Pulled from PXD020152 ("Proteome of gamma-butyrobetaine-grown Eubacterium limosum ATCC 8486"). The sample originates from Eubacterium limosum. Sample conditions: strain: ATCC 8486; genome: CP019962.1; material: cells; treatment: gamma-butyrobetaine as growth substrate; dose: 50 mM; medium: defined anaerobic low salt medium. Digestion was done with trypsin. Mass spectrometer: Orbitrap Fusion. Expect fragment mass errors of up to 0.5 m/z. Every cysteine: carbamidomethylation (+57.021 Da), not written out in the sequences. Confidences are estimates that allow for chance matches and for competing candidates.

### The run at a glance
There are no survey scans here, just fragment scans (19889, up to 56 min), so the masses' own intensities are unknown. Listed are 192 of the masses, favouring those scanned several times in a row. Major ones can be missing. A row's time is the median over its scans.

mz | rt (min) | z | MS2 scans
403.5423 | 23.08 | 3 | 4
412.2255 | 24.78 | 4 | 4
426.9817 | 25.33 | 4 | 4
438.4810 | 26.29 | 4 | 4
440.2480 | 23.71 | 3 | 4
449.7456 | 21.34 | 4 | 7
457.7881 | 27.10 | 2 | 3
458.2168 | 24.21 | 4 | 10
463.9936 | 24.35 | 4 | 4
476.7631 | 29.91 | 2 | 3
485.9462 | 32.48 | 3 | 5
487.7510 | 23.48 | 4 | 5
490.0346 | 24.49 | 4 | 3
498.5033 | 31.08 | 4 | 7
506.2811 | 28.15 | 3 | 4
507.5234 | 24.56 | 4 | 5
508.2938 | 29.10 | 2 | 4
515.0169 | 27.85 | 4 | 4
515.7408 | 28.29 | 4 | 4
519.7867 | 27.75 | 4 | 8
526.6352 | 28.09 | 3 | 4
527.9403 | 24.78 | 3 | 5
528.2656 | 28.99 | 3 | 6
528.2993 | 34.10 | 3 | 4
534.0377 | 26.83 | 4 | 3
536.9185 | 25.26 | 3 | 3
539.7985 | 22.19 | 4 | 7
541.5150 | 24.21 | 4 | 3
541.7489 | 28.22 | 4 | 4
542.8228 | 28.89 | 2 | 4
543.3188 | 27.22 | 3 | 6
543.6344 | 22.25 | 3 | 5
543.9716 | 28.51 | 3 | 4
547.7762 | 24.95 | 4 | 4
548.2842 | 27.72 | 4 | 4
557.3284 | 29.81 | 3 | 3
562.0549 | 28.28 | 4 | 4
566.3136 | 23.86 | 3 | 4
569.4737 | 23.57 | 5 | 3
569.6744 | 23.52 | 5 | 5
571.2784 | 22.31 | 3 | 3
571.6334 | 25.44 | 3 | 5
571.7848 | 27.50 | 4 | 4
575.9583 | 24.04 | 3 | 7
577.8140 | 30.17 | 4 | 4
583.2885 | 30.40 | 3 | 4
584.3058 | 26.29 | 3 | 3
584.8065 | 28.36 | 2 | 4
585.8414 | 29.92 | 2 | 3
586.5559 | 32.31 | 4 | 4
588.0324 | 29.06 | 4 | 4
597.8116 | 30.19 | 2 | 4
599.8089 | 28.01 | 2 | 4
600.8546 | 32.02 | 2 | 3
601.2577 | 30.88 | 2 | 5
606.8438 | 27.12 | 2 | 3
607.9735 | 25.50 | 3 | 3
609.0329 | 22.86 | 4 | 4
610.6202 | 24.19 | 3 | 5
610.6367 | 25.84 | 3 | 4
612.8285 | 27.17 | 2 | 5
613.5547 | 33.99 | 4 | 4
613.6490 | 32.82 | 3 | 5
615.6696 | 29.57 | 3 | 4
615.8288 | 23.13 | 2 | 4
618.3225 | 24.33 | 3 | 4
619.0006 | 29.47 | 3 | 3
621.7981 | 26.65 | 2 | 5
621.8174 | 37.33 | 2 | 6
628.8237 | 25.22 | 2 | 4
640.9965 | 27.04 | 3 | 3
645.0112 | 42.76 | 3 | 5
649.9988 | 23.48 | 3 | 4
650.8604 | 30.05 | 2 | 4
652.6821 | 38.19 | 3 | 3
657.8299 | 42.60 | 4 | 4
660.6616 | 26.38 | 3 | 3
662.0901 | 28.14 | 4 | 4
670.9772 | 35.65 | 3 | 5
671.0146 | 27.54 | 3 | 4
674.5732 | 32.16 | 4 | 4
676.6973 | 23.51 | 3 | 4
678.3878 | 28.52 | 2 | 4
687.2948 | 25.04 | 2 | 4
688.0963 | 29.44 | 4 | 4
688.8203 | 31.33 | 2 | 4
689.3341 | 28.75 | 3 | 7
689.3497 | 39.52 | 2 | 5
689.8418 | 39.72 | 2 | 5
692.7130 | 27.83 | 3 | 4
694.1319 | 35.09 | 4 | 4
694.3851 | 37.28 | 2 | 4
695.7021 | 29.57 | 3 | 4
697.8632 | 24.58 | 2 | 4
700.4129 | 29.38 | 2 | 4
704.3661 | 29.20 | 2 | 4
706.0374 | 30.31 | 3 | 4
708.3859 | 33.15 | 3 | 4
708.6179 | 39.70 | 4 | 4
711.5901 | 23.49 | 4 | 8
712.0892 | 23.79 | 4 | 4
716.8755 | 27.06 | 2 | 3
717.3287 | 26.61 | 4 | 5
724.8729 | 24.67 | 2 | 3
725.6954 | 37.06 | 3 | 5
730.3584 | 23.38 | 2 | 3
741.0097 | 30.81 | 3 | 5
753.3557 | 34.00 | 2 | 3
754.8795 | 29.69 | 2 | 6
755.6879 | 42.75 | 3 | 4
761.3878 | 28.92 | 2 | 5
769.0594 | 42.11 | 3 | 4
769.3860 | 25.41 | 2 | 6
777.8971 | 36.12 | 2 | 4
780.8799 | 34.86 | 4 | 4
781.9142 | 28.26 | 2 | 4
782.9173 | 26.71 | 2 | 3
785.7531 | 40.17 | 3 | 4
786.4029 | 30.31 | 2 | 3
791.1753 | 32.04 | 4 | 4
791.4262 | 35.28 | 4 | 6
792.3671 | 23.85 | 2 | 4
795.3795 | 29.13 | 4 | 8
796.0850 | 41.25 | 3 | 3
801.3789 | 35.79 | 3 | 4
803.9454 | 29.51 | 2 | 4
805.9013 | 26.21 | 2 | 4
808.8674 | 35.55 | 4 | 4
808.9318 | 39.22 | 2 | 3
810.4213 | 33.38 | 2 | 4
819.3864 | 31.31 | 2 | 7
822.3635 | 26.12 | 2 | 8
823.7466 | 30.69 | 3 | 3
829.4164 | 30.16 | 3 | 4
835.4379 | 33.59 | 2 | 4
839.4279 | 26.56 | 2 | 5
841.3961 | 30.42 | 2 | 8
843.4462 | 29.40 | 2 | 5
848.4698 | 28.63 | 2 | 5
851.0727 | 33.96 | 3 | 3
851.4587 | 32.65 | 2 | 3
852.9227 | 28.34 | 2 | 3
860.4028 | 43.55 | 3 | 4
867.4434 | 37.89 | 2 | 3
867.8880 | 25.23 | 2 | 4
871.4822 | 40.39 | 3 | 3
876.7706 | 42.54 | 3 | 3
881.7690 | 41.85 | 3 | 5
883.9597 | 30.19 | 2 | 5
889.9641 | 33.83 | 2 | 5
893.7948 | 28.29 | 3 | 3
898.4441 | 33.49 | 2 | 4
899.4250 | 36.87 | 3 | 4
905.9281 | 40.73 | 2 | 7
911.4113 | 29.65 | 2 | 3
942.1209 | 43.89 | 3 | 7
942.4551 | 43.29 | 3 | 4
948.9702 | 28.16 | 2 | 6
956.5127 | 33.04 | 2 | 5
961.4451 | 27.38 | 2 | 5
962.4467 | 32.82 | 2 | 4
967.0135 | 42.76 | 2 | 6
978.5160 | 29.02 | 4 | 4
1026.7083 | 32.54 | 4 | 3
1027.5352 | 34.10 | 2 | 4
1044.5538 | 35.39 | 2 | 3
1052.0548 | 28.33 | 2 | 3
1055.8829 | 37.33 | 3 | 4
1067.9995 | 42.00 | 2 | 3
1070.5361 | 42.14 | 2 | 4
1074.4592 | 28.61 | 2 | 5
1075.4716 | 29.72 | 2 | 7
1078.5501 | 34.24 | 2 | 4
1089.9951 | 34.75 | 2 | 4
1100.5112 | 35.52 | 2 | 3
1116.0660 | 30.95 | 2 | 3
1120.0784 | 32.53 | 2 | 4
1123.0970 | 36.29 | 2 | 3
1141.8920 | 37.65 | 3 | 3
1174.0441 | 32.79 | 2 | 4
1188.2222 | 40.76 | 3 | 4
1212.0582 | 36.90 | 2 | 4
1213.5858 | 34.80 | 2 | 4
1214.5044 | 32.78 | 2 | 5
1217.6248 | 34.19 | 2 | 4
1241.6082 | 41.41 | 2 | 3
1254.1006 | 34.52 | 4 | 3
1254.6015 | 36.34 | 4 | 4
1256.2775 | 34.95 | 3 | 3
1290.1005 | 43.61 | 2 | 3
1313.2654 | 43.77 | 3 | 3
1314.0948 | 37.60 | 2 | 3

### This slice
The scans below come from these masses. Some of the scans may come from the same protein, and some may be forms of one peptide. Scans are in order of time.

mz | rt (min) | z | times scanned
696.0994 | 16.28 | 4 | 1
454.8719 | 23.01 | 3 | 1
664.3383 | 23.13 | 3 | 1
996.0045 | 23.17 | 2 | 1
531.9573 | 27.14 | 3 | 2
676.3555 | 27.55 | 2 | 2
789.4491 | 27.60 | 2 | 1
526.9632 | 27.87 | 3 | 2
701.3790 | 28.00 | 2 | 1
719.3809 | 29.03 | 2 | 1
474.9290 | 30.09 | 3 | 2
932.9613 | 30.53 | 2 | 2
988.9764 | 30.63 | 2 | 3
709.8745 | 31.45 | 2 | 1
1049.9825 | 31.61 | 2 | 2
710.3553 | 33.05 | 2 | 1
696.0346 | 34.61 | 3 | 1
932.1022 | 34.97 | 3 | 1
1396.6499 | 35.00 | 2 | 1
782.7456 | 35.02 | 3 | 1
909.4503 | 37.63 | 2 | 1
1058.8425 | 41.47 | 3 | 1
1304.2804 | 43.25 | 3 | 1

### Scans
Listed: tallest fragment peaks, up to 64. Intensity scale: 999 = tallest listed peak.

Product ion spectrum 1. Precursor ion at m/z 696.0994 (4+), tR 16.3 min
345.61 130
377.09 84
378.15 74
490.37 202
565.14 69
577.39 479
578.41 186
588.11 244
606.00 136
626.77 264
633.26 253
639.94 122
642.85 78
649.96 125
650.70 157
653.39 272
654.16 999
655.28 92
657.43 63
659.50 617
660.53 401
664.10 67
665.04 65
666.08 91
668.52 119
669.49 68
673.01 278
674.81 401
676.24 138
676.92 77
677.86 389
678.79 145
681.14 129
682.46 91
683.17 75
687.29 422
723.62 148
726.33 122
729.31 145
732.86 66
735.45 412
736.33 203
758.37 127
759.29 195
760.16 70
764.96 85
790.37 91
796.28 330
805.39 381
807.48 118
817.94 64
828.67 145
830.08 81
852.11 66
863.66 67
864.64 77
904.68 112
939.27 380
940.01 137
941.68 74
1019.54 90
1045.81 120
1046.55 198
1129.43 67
Ions assigned:
mz,ion
377.09,y_3 +TTR
490.37,y_4 +I
577.39,y_5 +S
805.39,y_7 +DI
904.68,y_8 +V
1019.54,y_9 +D
674.81,b_11(2+)
588.11,b_15(3+)
939.27,b_16(2+) +D
735.45,b_19(3+) +VDI
659.50,b_17(3+) or y_12(2+)
578.41,y_5+i
Ranked matches: {"KYEVQRDELSVDGNQDVDISITTR isolated at M+1": 0.80, "KYEVQRDELSVDGN[Deamidated]QDVDISITTR": 0.05}
Deamidation and a 13C precursor both add about 1 Da.
Protein: Ferredoxin (B2M23_11935, A0AAC9QUW4)

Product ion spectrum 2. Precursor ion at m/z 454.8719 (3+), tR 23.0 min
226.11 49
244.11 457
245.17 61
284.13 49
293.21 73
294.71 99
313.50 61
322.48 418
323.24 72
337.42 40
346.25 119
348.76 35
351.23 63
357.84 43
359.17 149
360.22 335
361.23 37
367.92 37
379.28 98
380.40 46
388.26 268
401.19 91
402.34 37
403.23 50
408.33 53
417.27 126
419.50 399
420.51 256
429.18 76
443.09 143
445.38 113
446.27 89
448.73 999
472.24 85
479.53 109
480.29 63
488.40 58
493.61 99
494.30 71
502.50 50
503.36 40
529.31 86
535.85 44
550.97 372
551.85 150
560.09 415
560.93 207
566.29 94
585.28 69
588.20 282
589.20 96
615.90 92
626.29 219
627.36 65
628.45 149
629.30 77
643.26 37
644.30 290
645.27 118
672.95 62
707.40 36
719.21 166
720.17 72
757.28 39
Ions assigned:
mz,ion
244.11,y_2 +PK
359.17,y_3 +D
472.24,y_4 +I
529.31,y_5 +G
644.30,y_6 +N[Deamidated]
322.48,y_6(2+)
488.40,y_9(2+) +AEM
588.20,b_5
294.71,b_5(2+)
719.21,b_6 +M
560.09,b_10(2+)
226.11,y_2-18
626.29,y_6-18
379.28,y_7-18(2+)
360.22,b_6(2+) or a_3
388.26,y_7(2+) or b_3
448.73,prec-18(3+)
589.20,b_5+i
627.36,y_6-18+i
645.27,y_6+i
720.17,b_6+i
Ranked matches: {"SHYAEMN[Deamidated]GIDPK": 0.98}
Protein: Ferredoxin (B2M23_11935, A0AAC9QUW4)

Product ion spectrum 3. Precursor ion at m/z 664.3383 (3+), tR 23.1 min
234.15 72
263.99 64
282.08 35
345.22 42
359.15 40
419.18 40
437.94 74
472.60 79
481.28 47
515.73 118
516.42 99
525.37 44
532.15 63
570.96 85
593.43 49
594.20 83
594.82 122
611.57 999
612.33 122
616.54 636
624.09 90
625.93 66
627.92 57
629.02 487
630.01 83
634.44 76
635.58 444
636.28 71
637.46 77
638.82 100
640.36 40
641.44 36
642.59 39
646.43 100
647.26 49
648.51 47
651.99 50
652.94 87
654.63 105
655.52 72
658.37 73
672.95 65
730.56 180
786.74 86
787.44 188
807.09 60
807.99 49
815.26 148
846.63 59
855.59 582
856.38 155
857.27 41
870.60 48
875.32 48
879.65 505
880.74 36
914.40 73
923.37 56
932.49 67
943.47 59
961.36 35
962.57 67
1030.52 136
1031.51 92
Ions assigned:
mz,ion
234.15,y_2 +SK
634.44,y_5 +RDE
1030.52,y_9
515.73,y_9(2+)
672.95,y_12(2+) +NLS
730.56,y_13(2+) +D
786.74,y_14(2+) +I
855.59,y_15(2+) +H
570.96,y_15(3+)
635.58,y_17(3+) +GH
282.08,b_3 +SGH
419.18,b_4 +H
532.15,b_5 +I
961.36,b_9
815.26,b_15(2+)
879.65,b_16(2+) +E
345.22,y_3-18
1031.51,y_9+i
Ranked matches: {"SGHHIDNLSPSIVRDESK": 0.99}
Protein: Ferredoxin (B2M23_11935, A0AAC9QUW4)

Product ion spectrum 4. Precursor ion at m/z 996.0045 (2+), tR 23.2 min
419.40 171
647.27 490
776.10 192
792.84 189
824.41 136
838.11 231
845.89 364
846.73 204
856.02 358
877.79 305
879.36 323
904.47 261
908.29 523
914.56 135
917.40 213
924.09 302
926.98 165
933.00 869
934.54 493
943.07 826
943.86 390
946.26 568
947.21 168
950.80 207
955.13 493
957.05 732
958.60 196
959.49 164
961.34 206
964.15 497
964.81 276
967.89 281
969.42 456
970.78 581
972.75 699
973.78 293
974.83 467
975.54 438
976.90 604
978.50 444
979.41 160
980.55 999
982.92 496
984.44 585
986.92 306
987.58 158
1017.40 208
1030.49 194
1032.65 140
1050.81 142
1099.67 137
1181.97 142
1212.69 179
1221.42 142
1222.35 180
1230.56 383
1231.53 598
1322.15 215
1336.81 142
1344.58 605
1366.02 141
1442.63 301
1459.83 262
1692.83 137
The same neutral mass as scan 3, in a different charge state and at about the same time. The peaks in common include that scan's b_9, b_16(2+) and y_9.
Ions assigned:
mz,ion
1030.49,y_9
1230.56,y_11 +LS
1344.58,y_12 +N
1459.83,y_13 +D
924.09,y_16(2+) +HHI
647.27,b_6
961.34,b_9 +NLS
879.36,b_16(2+)
1692.83,y_15-17
986.92,prec-18(2+)
Ranked matches: {"SGHHIDNLSPSIVRDESK": 0.99}
Protein: Ferredoxin (B2M23_11935, A0AAC9QUW4)

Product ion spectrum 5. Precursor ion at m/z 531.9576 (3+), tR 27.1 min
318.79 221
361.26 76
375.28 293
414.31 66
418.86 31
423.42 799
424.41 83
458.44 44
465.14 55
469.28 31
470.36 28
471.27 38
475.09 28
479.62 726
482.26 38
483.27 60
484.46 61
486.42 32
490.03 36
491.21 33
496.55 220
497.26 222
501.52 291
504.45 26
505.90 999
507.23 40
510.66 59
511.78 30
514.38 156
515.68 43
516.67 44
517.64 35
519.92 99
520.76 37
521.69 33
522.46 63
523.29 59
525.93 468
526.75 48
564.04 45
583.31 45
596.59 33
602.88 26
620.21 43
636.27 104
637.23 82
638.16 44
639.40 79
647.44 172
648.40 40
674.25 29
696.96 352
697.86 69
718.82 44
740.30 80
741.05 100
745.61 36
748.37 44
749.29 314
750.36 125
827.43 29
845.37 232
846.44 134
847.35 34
Ions assigned:
mz,ion
647.44,y_5
748.37,y_6 +T
845.37,y_7 +P
423.42,y_7(2+)
479.62,y_8(2+) +I
636.27,b_5
318.79,b_5(2+)
749.29,b_6 +I
375.28,b_6(2+)
525.93,prec-18(3+)
648.40,y_5+i
750.36,b_6+i
Ranked matches: {"RHNIDIPTLCNLK": 0.90}
Protein: Ferredoxin (B2M23_11935, A0AAC9QUW4)

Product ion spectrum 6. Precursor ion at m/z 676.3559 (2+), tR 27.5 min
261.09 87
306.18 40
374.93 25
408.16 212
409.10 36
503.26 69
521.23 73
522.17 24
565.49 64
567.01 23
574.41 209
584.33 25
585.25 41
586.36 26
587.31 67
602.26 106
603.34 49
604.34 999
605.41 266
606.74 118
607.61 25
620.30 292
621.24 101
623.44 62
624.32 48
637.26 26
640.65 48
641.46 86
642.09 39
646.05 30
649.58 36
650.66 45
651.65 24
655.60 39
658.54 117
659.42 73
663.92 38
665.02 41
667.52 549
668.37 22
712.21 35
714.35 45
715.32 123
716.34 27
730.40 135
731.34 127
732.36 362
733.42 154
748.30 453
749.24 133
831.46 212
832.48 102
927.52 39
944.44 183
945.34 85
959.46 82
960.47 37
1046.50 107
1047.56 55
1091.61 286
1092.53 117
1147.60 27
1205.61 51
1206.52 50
Ions assigned:
mz,ion
261.09,y_2 +NK
408.16,y_3 +F
604.34,y_5 +PV
732.36,y_6 +Q
831.46,y_7 +V
959.46,y_8 +Q
1046.50,y_9 +S
1147.60,y_10 +T
574.41,y_10(2+)
306.18,b_3 +GFT
521.23,b_5 +SQ
620.30,b_6 +V
748.30,b_7 +Q
944.44,b_9 +PV
1091.61,b_10 +F
1205.61,b_11 +N
587.31,y_5-17
714.35,y_6-18
715.32,y_6-17
503.26,b_5-18
602.26,b_6-18
730.40,b_7-18
927.52,b_9-17
667.52,prec-18(2+)
409.10,y_3+i
522.17,b_5+i
605.41,y_5+i
621.24,b_6+i
716.34,y_6-17+i
733.42,y_6+i
749.24,b_7+i
832.48,y_7+i
945.34,b_9+i
960.47,y_8+i
1047.56,y_9+i
1092.53,b_10+i
Ranked matches: {"GFTSQVQPVFNK": 0.99}
Protein: Ferredoxin (B2M23_11935, A0AAC9QUW4)

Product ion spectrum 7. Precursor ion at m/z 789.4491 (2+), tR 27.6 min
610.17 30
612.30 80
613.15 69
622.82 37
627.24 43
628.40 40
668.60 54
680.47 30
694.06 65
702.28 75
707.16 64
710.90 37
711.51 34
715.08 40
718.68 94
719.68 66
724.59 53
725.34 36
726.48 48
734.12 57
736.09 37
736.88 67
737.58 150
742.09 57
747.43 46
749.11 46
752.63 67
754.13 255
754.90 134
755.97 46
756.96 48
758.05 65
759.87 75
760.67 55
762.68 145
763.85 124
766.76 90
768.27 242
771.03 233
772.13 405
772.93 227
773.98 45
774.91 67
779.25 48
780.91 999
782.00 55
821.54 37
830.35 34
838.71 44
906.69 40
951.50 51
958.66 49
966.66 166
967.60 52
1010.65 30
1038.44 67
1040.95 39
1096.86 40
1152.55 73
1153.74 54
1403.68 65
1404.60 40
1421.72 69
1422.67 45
Ions assigned:
mz,ion
627.24,y_5
966.66,y_8 +LIL
1421.72,y_12
612.30,b_5
951.50,b_8 +LIL
1038.44,b_9 +S
1152.55,b_10 +N
610.17,y_5-17
967.60,y_8+i
1153.74,b_10+i
1422.67,y_12+i
Ranked matches: {"RVNLELILSNHNR": 0.99}
Protein: Ferredoxin (B2M23_11935, A0AAC9QUW4)

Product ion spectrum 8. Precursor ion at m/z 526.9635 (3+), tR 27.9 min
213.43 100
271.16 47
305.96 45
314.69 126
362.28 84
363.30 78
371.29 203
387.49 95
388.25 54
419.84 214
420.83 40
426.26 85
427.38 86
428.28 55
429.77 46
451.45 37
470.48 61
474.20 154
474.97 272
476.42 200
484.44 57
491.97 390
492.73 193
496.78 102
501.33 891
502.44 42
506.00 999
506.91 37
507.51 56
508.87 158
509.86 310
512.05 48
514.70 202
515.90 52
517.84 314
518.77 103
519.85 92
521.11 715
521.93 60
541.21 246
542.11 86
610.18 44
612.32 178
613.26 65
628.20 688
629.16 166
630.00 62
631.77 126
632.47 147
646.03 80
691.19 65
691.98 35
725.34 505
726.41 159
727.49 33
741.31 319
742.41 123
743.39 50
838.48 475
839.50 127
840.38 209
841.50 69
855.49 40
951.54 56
Ions assigned:
mz,ion
426.26,y_3 +HNR
541.21,y_4 +N[Deamidated]
628.20,y_5 +S
314.69,y_5(2+)
741.31,y_6 +L
371.29,y_6(2+)
484.44,y_8(2+) +LI
612.32,b_5
725.34,b_6 +L
838.48,b_7 +I
419.84,b_7(2+)
951.54,b_8 +L
476.42,b_8(2+)
646.03,b_11(2+) +SN[Deamidated]H
610.18,y_5-18
362.28,y_6-18(2+)
521.11,prec-18(3+)
542.11,y_4+i
613.26,b_5+i
629.16,y_5+i
726.41,b_6+i
742.41,y_6+i
839.50,b_7+i
Ranked matches: {"RVNLELILSN[Deamidated]HNR": 0.90, "RVNLELILSNHN[Deamidated]R": 0.05}
Same sequence; the site is what is uncertain.
Protein: Ferredoxin (B2M23_11935, A0AAC9QUW4)

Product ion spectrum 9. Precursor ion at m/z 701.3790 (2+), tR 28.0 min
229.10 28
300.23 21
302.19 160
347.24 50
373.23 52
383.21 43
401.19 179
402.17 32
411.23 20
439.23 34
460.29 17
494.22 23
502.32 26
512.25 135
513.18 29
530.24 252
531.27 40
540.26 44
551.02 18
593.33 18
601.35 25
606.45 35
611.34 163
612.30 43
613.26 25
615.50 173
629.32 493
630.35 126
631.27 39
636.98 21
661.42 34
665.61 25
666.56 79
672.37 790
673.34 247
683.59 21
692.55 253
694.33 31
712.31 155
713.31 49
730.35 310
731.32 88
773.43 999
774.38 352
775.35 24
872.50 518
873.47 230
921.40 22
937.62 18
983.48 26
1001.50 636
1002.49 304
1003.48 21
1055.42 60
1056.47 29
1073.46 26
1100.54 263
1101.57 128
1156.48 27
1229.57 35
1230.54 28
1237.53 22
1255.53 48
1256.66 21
Ions assigned:
mz,ion
347.24,y_3 +TVK
460.29,y_4 +L
672.37,y_6 +PD
773.43,y_7 +T
872.50,y_8 +V
1001.50,y_9 +E
1100.54,y_10 +V
1229.57,y_11 +E
615.50,y_11(2+)
302.19,b_3 +TAE
401.19,b_4 +V
530.24,b_5 +E
629.32,b_6 +V
730.35,b_7 +T
1055.42,b_10 +PDL
1156.48,b_11 +T
1255.53,b_12 +V
229.10,y_2-17
983.48,y_9-18
383.21,b_4-18
512.25,b_5-18
611.34,b_6-18
712.31,b_7-18
1237.53,b_12-18
373.23,a_4
502.32,a_5
601.35,a_6
692.55,prec-18(2+)
402.17,b_4+i
531.27,b_5+i
612.30,b_6-18+i
630.35,b_6+i
673.34,y_6+i
713.31,b_7-18+i
731.32,b_7+i
774.38,y_7+i
873.47,y_8+i
1002.49,y_9+i
1056.47,b_10+i
1101.57,y_10+i
1230.54,y_11+i
1256.66,b_12+i
Ranked matches: {"TAEVEVTPDLTVK": 0.99}
Protein: Ferredoxin (B2M23_11935, A0AAC9QUW4)

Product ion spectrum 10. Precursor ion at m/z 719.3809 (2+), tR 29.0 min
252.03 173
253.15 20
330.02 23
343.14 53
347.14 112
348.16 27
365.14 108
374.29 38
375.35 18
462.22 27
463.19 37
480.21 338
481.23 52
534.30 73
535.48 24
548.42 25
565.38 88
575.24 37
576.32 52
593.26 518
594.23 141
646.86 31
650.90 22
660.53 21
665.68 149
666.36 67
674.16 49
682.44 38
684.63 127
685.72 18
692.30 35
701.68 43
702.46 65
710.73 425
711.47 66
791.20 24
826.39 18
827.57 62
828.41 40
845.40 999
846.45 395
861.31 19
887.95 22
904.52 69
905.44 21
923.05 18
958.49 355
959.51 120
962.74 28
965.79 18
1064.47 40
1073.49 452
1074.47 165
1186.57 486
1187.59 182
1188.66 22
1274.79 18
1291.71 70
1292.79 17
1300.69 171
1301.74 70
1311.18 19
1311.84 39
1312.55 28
Compared with scan 5, this peptide measures about 156.10 Da lighter. The peaks in common include scan 5's y_7. Moved by the same mass: scan 5's b_5 to 480.21 (b_4 here), b_6 to 593.26 (b_5 here).
Ions assigned:
mz,ion
374.29,y_3 +NLK
534.30,y_4 +C
845.40,y_7 +PTL
958.49,y_8 +I
1073.49,y_9 +D
1186.57,y_10 +I
1300.69,y_11 +N
650.90,y_11(2+)
252.03,b_2 +HN
365.14,b_3 +I
480.21,b_4 +D
593.26,b_5 +I
904.52,b_8 +PTL
1064.47,b_9 +C
1291.71,b_11 +NL
347.14,b_3-18
462.22,b_4-18
463.19,b_4-17
575.24,b_5-18
576.32,b_5-17
565.38,a_5
710.73,prec-18(2+)
481.23,b_4+i
535.48,y_4+i
594.23,b_5+i
846.45,y_7+i
905.44,b_8+i
959.51,y_8+i
1074.47,y_9+i
1187.59,y_10+i
1292.79,b_11+i
1301.74,y_11+i
Ranked matches: {"HNIDIPTLCNLK": 0.99}
Protein: Ferredoxin (B2M23_11935, A0AAC9QUW4)

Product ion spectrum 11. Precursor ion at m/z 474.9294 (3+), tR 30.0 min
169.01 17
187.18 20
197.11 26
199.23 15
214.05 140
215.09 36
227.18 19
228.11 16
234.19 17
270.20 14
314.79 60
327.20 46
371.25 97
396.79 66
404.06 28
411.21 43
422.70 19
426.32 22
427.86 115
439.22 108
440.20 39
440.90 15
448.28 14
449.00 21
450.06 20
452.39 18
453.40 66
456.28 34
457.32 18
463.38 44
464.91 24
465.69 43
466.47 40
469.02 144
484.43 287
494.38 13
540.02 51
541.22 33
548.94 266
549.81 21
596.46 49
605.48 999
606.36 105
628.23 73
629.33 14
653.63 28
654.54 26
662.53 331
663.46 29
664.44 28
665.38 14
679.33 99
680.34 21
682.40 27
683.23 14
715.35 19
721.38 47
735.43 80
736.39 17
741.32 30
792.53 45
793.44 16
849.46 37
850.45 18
Against scan 8, this peptide measures about 156.10 Da lighter. The peaks in common include scan 8's y_3, y_5, y_6, y_6(2+) and y_8(2+). Shifted by that mass: scan 8's b_5 to 456.28 (b_4 here), b_7 to 682.40 (b_6 here).
Ions assigned:
mz,ion
426.32,y_3 +HNR
628.23,y_5 +SN[Deamidated]
741.32,y_6 +L
371.25,y_6(2+)
427.86,y_7(2+) +I
484.43,y_8(2+) +L
548.94,y_9(2+) +E
605.48,y_10(2+) +L
662.53,y_11(2+) +N
214.05,b_2 +VN
327.20,b_3 +L
456.28,b_4 +E
682.40,b_6 +LI
197.11,b_2-17
439.22,b_4-17
469.02,prec-18(3+)
440.20,b_4-17+i
629.33,y_5+i
683.23,b_6+i
Ranked matches: {"VNLELILSN[Deamidated]HNR": 0.80, "VNLELILSNHN[Deamidated]R": 0.20}
Same sequence; the site is what is uncertain.
Protein: Ferredoxin (B2M23_11935, A0AAC9QUW4)

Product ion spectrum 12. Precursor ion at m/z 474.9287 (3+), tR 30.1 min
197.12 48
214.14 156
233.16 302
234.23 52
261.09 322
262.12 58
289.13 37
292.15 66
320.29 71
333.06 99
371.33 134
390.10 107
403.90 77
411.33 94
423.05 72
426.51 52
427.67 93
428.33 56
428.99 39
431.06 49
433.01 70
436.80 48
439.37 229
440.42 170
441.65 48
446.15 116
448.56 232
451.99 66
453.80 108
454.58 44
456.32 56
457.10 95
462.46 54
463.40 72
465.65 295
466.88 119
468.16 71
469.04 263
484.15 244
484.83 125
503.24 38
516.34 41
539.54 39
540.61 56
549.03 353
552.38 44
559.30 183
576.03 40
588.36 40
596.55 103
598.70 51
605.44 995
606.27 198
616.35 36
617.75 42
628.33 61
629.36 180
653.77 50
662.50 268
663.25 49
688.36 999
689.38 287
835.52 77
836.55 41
Relative to scan 8, this peptide measures about 156.10 Da lighter. Recurring here: that scan's y_5, y_6(2+) and y_8(2+). Moved by the same mass: that scan's b_5 to 456.32 (b_4 here).
Ions assigned:
mz,ion
289.13,y_2 +NR
628.33,y_5 +SN[Deamidated]H
371.33,y_6(2+) +L
427.67,y_7(2+) +I
484.15,y_8(2+) +L
549.03,y_9(2+) +E
605.44,y_10(2+) +L
662.50,y_11(2+) +N
214.14,b_2 +VN
456.32,b_4 +LE
596.55,y_10-18(2+)
197.12,b_2-17
469.04,prec-18(3+)
Ranked matches: {"VNLELILSN[Deamidated]HNR": 0.90}
Protein: Ferredoxin (B2M23_11935, A0AAC9QUW4)

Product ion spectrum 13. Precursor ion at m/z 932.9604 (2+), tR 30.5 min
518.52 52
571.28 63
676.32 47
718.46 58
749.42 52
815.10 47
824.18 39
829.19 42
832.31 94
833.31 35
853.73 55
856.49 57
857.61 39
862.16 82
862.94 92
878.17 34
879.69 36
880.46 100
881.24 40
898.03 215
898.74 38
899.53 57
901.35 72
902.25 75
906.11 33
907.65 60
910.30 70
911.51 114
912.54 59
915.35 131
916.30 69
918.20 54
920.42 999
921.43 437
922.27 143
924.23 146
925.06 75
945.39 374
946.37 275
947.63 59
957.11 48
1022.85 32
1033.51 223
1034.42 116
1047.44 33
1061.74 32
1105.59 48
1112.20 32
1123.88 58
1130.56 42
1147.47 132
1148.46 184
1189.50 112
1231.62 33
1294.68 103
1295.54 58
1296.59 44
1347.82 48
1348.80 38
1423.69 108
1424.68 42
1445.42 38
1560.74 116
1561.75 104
Ions assigned:
mz,ion
676.32,y_7
920.42,y_9 +PM[Oxidation]
1033.51,y_10 +L
1147.47,y_11 +N
1294.68,y_12 +F
1423.69,y_13 +E
862.16,y_16(2+) +LGE
571.28,b_6
718.46,b_7 +F
832.31,b_8 +N
945.39,b_9 +L
1189.50,b_11 +PM[Oxidation]
1560.74,b_15
1130.56,y_11-17
924.23,prec-18(2+)
833.31,b_8+i
921.43,y_9+i
946.37,b_9+i
1034.42,y_10+i
1295.54,y_12+i
1424.68,y_13+i
1561.75,b_15+i
Ranked matches: {"AALGEEFNLPM[Oxidation]GTNVTGK": 0.99}
Protein: Ferredoxin (B2M23_11935, A0AAC9QUW4)

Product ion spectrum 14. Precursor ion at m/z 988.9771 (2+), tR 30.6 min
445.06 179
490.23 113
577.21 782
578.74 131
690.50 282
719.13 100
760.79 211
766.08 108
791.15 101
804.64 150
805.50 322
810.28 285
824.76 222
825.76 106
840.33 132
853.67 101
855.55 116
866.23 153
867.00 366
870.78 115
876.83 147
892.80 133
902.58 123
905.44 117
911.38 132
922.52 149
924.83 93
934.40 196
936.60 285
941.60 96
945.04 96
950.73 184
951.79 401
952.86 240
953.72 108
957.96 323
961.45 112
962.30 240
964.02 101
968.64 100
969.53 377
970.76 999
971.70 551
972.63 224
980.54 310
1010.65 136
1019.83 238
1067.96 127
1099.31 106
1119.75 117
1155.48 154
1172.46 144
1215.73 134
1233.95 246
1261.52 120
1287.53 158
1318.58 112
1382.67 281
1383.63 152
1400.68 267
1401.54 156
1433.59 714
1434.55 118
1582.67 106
Ions assigned:
mz,ion
490.23,y_4
577.21,y_5 +S
690.50,y_6 +I
805.50,y_7 +D
1261.52,y_11
1318.58,y_12 +G
1433.59,y_13 +D
867.00,y_16(2+) +LSV
445.06,b_4
1172.46,b_11
1287.53,b_12 +D
1400.68,b_13 +I
1155.48,b_11-17
1382.67,b_13-18
1582.67,b_15-18
1383.63,b_13-18+i
1401.54,b_13+i
1434.55,y_13+i
Ranked matches: {"DELSVDGNQDVDISITTR": 0.99}
Protein: Ferredoxin (B2M23_11935, A0AAC9QUW4)

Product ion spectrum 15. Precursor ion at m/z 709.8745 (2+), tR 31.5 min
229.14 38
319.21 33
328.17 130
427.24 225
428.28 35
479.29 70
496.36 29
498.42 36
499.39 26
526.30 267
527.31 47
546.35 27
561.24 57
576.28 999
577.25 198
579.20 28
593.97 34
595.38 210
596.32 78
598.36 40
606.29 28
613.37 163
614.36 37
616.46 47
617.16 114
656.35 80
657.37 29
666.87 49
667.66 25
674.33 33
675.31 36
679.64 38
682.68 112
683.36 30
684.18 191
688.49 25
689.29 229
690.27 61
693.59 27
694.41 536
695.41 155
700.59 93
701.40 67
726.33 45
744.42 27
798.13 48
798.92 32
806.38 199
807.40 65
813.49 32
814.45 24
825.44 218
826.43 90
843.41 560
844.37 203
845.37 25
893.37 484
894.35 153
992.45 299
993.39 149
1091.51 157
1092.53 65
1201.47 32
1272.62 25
Ions assigned:
mz,ion
319.21,y_3 +TAK
479.29,y_4 +C
576.28,y_5 +P
806.38,y_7 +VM
893.37,y_8 +S
992.45,y_9 +V
1091.51,y_10 +V
546.35,y_10(2+)
229.14,b_2 +DL
328.17,b_3 +V
427.24,b_4 +V
526.30,b_5 +V
613.37,b_6 +S
843.41,b_8 +VM
1201.47,b_11 +PCT
1272.62,b_12 +A
689.29,y_6-18
595.38,b_6-18
694.41,b_7-18
825.44,b_8-18
498.42,a_5
428.28,b_4+i
527.31,b_5+i
577.25,y_5+i
596.32,b_6-18+i
614.36,b_6+i
695.41,b_7-18+i
807.40,y_7+i
826.43,b_8-18+i
844.37,b_8+i
894.35,y_8+i
993.39,y_9+i
1092.53,y_10+i
Ranked matches: {"DLVVVSVMPCTAK": 0.99}
Protein: Ferredoxin (B2M23_11935, A0AAC9QUW4)

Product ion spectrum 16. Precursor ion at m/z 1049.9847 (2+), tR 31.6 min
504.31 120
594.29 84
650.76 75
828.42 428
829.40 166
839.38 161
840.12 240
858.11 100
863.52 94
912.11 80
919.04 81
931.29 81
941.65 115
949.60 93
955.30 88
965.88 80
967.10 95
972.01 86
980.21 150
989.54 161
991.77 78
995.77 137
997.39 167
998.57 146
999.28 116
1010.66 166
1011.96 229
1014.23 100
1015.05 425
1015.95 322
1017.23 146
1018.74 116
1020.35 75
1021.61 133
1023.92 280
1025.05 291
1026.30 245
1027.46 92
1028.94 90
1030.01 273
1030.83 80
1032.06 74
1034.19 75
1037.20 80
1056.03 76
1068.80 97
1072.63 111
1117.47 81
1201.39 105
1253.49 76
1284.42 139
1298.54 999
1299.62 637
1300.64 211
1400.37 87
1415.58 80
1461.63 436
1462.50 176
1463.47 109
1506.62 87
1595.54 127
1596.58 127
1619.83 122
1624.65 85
Ions assigned:
mz,ion
594.29,y_5
828.42,y_7 +PH
941.65,y_8 +I
1072.63,y_9 +M
1201.39,y_10 +E
1298.54,y_11 +P
1461.63,y_12 +Y
1624.65,y_13 +Y
863.52,y_14(2+) +T
1253.49,b_10-18
829.40,y_7+i
1299.62,y_11+i
1462.50,y_12+i
Ranked matches: {"MIETYYPEMIPHLSSCK": 0.99}
Protein: Ferredoxin (B2M23_11935, A0AAC9QUW4)

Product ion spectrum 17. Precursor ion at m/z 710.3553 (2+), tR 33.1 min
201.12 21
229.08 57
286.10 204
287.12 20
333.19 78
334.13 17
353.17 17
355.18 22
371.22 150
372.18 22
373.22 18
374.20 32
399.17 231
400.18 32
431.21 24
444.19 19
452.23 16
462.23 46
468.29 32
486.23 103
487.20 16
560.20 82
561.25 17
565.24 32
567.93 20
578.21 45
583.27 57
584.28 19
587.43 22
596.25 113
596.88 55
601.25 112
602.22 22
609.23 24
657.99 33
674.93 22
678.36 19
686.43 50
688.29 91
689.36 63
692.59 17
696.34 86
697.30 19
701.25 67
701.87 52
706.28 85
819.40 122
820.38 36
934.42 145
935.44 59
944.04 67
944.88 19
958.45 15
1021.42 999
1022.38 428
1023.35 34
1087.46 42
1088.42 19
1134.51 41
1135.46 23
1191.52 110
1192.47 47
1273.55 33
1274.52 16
Ions assigned:
mz,ion
333.19,y_3 +GEK
462.23,y_4 +E
609.23,y_5 +F
706.28,y_6 +P
819.40,y_7 +I
934.42,y_8 +D
1021.42,y_9 +S
1134.51,y_10 +I
1191.52,y_11 +G
596.25,y_11(2+)
229.08,b_2 +DL
286.10,b_3 +G
399.17,b_4 +I
486.23,b_5 +S
601.25,b_6 +D
958.45,b_9 +IPF
1087.46,b_10 +E
1273.55,b_12 +GE
688.29,y_6-18
468.29,b_5-18
583.27,b_6-18
696.34,b_7-18
201.12,a_2
371.22,a_4
686.43,a_7
701.25,prec-18(2+)
400.18,b_4+i
487.20,b_5+i
584.28,b_6-18+i
602.22,b_6+i
820.38,y_7+i
935.44,y_8+i
1022.38,y_9+i
1088.42,b_10+i
1135.46,y_10+i
1192.47,y_11+i
1274.52,b_12+i
Ranked matches: {"DLGISDIPFEGEK": 0.99}
Protein: Ferredoxin (B2M23_11935, A0AAC9QUW4)

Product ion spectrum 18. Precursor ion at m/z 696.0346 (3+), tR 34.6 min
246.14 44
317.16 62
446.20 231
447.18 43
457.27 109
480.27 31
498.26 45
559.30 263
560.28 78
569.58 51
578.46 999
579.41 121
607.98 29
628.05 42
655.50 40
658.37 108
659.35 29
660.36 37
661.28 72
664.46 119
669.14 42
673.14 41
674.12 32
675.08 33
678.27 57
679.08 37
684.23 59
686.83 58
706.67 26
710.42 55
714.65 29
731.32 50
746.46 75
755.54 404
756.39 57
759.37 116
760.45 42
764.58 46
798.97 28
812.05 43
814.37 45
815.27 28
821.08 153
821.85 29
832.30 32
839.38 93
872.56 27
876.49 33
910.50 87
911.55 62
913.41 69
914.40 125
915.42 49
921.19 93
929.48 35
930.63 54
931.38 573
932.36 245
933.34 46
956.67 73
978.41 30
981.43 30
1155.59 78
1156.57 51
Ions assigned:
mz,ion
246.14,y_2 +AR
317.16,y_3 +A
446.20,y_4 +E
559.30,y_5 +L
658.37,y_6 +V
759.37,y_7 +T
872.56,y_8 +I
929.48,y_9 +G
1155.59,y_11 +PE
578.46,y_11(2+)
628.05,y_12(2+) +V
731.32,b_6
832.30,b_7 +T
931.38,b_8 +V
664.46,b_12(2+)
821.08,b_15(2+) +TVL
814.37,b_7-18
913.41,b_8-18
914.40,b_8-17
755.54,b_14-18(2+)
921.19,b_17(2+) or y_17-18(2+)
447.18,y_4+i
560.28,y_5+i
659.35,y_6+i
760.45,y_7+i
815.27,b_7-18+i
915.42,b_8-17+i
932.36,b_8+i
1156.57,y_11+i
Ranked matches: {"INNM[Oxidation]EITVPEGITVLEAAR": 0.99}
Protein: Ferredoxin (B2M23_11935, A0AAC9QUW4)

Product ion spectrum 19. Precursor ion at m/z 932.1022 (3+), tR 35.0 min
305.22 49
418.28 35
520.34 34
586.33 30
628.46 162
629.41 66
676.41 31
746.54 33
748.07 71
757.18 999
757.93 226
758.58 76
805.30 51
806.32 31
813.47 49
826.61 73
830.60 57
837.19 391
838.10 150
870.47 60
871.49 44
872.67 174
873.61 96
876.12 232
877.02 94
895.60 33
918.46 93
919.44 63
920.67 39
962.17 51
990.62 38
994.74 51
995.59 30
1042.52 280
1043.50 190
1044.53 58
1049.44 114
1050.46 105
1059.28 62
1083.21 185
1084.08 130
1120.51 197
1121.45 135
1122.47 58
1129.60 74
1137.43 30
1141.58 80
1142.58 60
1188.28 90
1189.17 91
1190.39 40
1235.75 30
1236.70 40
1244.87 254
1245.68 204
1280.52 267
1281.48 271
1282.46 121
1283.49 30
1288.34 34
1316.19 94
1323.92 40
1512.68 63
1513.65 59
Ions assigned:
mz,ion
305.22,y_3 +SAK
418.28,y_4 +I
628.46,y_6 +PI
813.47,y_8 +GQ
870.47,y_9 +G
1042.52,y_11 +N[Deamidated]G
1141.58,y_12 +V
1512.68,y_16
757.18,y_16(2+)
837.19,y_17(2+) +C
872.67,y_18(2+) +A
994.74,y_20(2+) +LM
1059.28,y_21(2+) +E
1189.17,y_23(2+) +FI
676.41,b_5
805.30,b_6 +E
918.46,b_7 +L
1049.44,b_8 +M
1120.51,b_9 +A
1280.52,b_10 +C
746.54,b_13(2+) +PGG
876.12,b_15(2+) +CV
990.62,b_18(2+) +N[Deamidated]GG
1083.21,b_20(2+) +GQ
1188.28,b_22(2+) +PI
1244.87,b_23(2+) +I
629.41,y_6+i
806.32,b_6+i
919.44,b_7+i
1043.50,y_11+i
1121.45,b_9+i
1142.58,y_12+i
1513.65,y_16+i
Ranked matches: {"DYHFIELMACPGGCVN[Deamidated]GGGQPIISAK isolated at M+2": 0.90}
Protein: Ferredoxin (B2M23_11935, A0AAC9QUW4)

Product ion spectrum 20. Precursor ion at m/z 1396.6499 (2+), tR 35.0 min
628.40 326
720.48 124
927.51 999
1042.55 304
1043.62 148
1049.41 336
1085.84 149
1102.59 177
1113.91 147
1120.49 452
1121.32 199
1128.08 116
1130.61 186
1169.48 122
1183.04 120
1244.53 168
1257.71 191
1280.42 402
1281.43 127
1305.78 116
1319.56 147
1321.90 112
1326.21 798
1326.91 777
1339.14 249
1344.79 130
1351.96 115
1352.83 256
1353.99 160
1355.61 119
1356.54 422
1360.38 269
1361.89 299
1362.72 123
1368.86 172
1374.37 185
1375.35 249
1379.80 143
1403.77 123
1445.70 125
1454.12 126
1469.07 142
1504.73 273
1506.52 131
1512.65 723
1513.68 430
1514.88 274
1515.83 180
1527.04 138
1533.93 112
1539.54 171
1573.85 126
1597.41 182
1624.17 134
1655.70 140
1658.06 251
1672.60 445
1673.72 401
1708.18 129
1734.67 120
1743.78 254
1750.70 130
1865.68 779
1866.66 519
Ions assigned:
mz,ion
628.40,y_6
927.51,y_10
1042.55,y_11 +N[Deamidated]
1512.65,y_16
1672.60,y_17 +C
1743.78,y_18 +A
1257.71,y_24(2+)
1339.14,y_25(2+) +Y
1049.41,b_8
1120.49,b_9 +A
1280.42,b_10 +C
1750.70,b_15
1865.68,b_16 +N[Deamidated]
1244.53,b_23(2+)
1655.70,y_17-17
1043.62,y_11+i
1121.32,b_9+i
1281.43,b_10+i
1513.68,y_16+i
1673.72,y_17+i
1866.66,b_16+i
Ranked matches: {"DYHFIELMACPGGCVN[Deamidated]GGGQPIISAK": 0.90}
Protein: Ferredoxin (B2M23_11935, A0AAC9QUW4)

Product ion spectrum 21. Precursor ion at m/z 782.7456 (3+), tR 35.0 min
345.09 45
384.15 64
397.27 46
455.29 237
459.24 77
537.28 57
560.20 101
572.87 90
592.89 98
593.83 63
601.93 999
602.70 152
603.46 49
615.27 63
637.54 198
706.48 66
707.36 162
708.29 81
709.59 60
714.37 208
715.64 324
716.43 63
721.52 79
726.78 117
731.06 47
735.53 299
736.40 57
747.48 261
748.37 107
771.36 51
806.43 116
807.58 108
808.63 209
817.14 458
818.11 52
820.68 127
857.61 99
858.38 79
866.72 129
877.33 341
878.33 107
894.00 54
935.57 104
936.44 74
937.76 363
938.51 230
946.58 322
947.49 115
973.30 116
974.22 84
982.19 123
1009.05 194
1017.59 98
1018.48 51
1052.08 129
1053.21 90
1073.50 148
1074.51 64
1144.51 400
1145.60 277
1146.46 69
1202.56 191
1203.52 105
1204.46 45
Ions assigned:
mz,ion
345.09,y_3 +TPK
459.24,y_4 +N
560.20,y_5 +T
707.36,y_6 +F
806.43,y_7 +V
1202.56,y_11
601.93,y_11(2+)
637.54,y_12(2+) +A
735.53,y_14(2+) +PV
817.14,y_15(2+) +Y
866.72,y_16(2+) +V
946.58,y_17(2+) +C
982.19,y_18(2+) +A
1017.59,y_19(2+) +A
384.15,b_4
455.29,b_5 +A
615.27,b_6 +C
714.37,b_7 +V
877.33,b_8 +Y
1073.50,b_10 +PV
1144.51,b_11 +A
572.87,b_11(2+)
706.48,b_14(2+) +PGI
820.68,b_16(2+) +EV
894.00,b_17(2+) +F
1052.08,b_20(2+) +TNT
592.89,y_11-18(2+)
857.61,y_16-18(2+)
935.57,y_8 or b_18-18(2+)
708.29,y_6+i
878.33,b_8+i
1074.51,b_10+i
1145.60,b_11+i
1203.52,y_11+i
Ranked matches: {"ALQAACVYPVAPGIEVFTNTPK": 0.99}
Protein: Ferredoxin (B2M23_11935, A0AAC9QUW4)

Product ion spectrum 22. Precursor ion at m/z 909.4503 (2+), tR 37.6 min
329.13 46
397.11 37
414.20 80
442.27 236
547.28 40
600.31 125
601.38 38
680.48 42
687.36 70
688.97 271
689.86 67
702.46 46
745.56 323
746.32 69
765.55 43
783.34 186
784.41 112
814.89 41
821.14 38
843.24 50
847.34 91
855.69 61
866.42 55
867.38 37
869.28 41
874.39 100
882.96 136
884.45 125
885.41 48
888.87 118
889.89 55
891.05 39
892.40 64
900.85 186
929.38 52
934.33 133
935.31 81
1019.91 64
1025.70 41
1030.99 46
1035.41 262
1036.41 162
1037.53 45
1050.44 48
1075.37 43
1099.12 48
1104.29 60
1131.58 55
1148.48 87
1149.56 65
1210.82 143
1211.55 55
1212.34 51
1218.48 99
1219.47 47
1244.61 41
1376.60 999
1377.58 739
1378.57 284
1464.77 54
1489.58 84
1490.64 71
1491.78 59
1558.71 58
Ions assigned:
mz,ion
600.31,y_5
687.36,y_6 +S
847.34,y_7 +C
934.33,y_8 +S
1035.41,y_9 +T
1148.48,y_10 +I
1376.60,y_12 +PM
688.97,y_12(2+)
1489.58,y_13 +L
745.56,y_13(2+)
329.13,b_4
442.27,b_5 +L
783.34,b_8 +PMI
884.45,b_9 +T
1218.48,b_12 +SCS
1558.71,b_15 +PGW
866.42,b_9-18
414.20,a_5
601.38,y_5+i
784.41,b_8+i
885.41,b_9+i
935.31,y_8+i
1036.41,y_9+i
1149.56,y_10+i
1219.47,b_12+i
1377.58,y_12+i
1490.64,y_13+i
Ranked matches: {"N[Deamidated]GGVLPMITSCSPGWIK": 0.98}
Protein: Ferredoxin (B2M23_11935, A0AAC9QUW4)

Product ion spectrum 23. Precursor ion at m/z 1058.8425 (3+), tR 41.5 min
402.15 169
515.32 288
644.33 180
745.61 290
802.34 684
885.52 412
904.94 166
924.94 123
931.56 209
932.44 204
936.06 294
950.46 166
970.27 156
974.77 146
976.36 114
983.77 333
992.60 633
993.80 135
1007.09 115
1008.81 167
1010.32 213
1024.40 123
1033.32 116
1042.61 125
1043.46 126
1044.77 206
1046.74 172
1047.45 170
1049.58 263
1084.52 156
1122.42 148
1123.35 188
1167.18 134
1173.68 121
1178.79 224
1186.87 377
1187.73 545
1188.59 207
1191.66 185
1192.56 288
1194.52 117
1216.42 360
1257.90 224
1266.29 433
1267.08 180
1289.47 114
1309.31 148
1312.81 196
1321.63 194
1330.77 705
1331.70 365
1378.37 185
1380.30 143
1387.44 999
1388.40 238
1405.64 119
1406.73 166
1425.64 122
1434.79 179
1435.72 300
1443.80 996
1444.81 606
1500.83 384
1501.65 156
Ions assigned:
mz,ion
402.15,y_3 +INR
515.32,y_4 +L
644.33,y_5 +E
745.61,y_6 +T
931.56,y_8 +EG
1191.66,y_10 +ME
1405.64,y_12 +TI
885.52,b_16(2+)
936.06,b_17(2+) +T
992.60,b_18(2+) +I
1122.42,b_20(2+) +ME
1266.29,b_23(2+) +EGT
1330.77,b_24(2+) +E
1387.44,b_25(2+) +L
1443.80,b_26(2+) +I
1500.83,b_27(2+) +N
1043.46,y_9-17
1321.63,b_24-18(2+)
1378.37,b_25-18(2+)
1434.79,b_26-18(2+)
802.34,y_7 or b_7
1186.87,y_21(2+) or b_21(2+)
Ranked matches: {"RLNFDGVFDTDFGADVTIMEEGTELINR": 0.90}
Protein: Ferredoxin (B2M23_11935, A0AAC9QUW4)

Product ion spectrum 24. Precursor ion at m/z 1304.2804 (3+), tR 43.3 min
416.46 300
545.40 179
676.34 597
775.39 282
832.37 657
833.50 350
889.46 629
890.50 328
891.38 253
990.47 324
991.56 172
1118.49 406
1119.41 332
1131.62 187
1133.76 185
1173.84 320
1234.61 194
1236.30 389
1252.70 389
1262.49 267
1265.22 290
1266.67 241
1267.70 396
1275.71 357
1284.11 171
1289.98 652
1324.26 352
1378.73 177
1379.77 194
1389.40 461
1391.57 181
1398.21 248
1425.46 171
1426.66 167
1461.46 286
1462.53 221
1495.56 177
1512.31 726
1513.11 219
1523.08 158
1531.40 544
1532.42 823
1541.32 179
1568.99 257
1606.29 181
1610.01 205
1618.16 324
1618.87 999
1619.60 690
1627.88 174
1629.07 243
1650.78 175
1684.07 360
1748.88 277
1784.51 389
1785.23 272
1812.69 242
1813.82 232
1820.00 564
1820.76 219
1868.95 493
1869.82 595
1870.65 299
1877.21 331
Ions assigned:
mz,ion
545.40,y_5
676.34,y_6 +M
775.39,y_7 +V
832.37,y_8 +G
889.46,y_9 +G
990.47,y_10 +T
1118.49,y_12 +GA
1378.73,y_14 +IF
1619.60,y_17 +AAV
1131.62,y_23(2+)
1627.88,y_31(2+)
1389.40,b_12
1812.69,b_15 +PYY
1425.46,b_26(2+)
1461.46,b_27(2+) +A
1568.99,b_30(2+) +TGG
1618.16,b_31(2+) +V
1868.95,b_36(2+)
1531.40,b_29-18(2+)
1684.07,b_32(2+) or y_32(2+)
833.50,y_8+i
890.50,y_9+i
991.56,y_10+i
1119.41,y_12+i
1813.82,b_15+i
Ranked matches: {"LDFPALPDEEFDPYYGDYSGAAVIFGATGGVMEAAVR": 0.90}
Protein: Ferredoxin (B2M23_11935, A0AAC9QUW4)

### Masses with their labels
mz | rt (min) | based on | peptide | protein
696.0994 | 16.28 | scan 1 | KYEVQRDELSVDGNQDVDISITTR isolated at M+1 (uncertain) | Ferredoxin (A0AAC9QUW4)
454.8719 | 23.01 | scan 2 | SHYAEMN[Deamidated]GIDPK | Ferredoxin (A0AAC9QUW4)
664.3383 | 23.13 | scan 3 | SGHHIDNLSPSIVRDESK | Ferredoxin (A0AAC9QUW4)
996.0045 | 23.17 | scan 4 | SGHHIDNLSPSIVRDESK | Ferredoxin (A0AAC9QUW4)
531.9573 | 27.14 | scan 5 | RHNIDIPTLCNLK | Ferredoxin (A0AAC9QUW4)
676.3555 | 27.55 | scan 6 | GFTSQVQPVFNK | Ferredoxin (A0AAC9QUW4)
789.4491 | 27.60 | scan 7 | RVNLELILSNHNR | Ferredoxin (A0AAC9QUW4)
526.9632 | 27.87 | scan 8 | RVNLELILSN[Deamidated]HNR (site uncertain) | Ferredoxin (A0AAC9QUW4)
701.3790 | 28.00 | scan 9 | TAEVEVTPDLTVK | Ferredoxin (A0AAC9QUW4)
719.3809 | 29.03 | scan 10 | HNIDIPTLCNLK | Ferredoxin (A0AAC9QUW4)
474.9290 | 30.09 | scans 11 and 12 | VNLELILSN[Deamidated]HNR | Ferredoxin (A0AAC9QUW4)
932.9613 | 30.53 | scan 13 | AALGEEFNLPM[Oxidation]GTNVTGK | Ferredoxin (A0AAC9QUW4)
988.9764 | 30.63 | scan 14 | DELSVDGNQDVDISITTR | Ferredoxin (A0AAC9QUW4)
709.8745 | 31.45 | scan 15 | DLVVVSVMPCTAK | Ferredoxin (A0AAC9QUW4)
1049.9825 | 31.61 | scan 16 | MIETYYPEMIPHLSSCK | Ferredoxin (A0AAC9QUW4)
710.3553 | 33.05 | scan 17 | DLGISDIPFEGEK | Ferredoxin (A0AAC9QUW4)
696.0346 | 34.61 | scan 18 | INNM[Oxidation]EITVPEGITVLEAAR | Ferredoxin (A0AAC9QUW4)
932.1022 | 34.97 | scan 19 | DYHFIELMACPGGCVN[Deamidated]GGGQPIISAK isolated at M+2 | Ferredoxin (A0AAC9QUW4)
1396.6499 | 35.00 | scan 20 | DYHFIELMACPGGCVN[Deamidated]GGGQPIISAK | Ferredoxin (A0AAC9QUW4)
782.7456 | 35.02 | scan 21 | ALQAACVYPVAPGIEVFTNTPK | Ferredoxin (A0AAC9QUW4)
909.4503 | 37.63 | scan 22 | N[Deamidated]GGVLPMITSCSPGWIK | Ferredoxin (A0AAC9QUW4)
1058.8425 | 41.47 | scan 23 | RLNFDGVFDTDFGADVTIMEEGTELINR | Ferredoxin (A0AAC9QUW4)
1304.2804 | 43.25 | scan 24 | LDFPALPDEEFDPYYGDYSGAAVIFGATGGVMEAAVR | Ferredoxin (A0AAC9QUW4)

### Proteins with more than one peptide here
- Scans 1, 2, 3, 4, 5, 6, 7, 8, 9, 10, 11, 12, 13, 14, 15, 16, 17, 18, 19, 20, 21, 22, 23 and 24: 20 peptides of Ferredoxin (B2M23_11935, A0AAC9QUW4). These scans cover residues 10-41, 61-82, 88-100, 119-149, 175-186, 238-255, 262-289, 292-325, 337-385, 396-432, 459-471 and 495-520 of its 583 residues.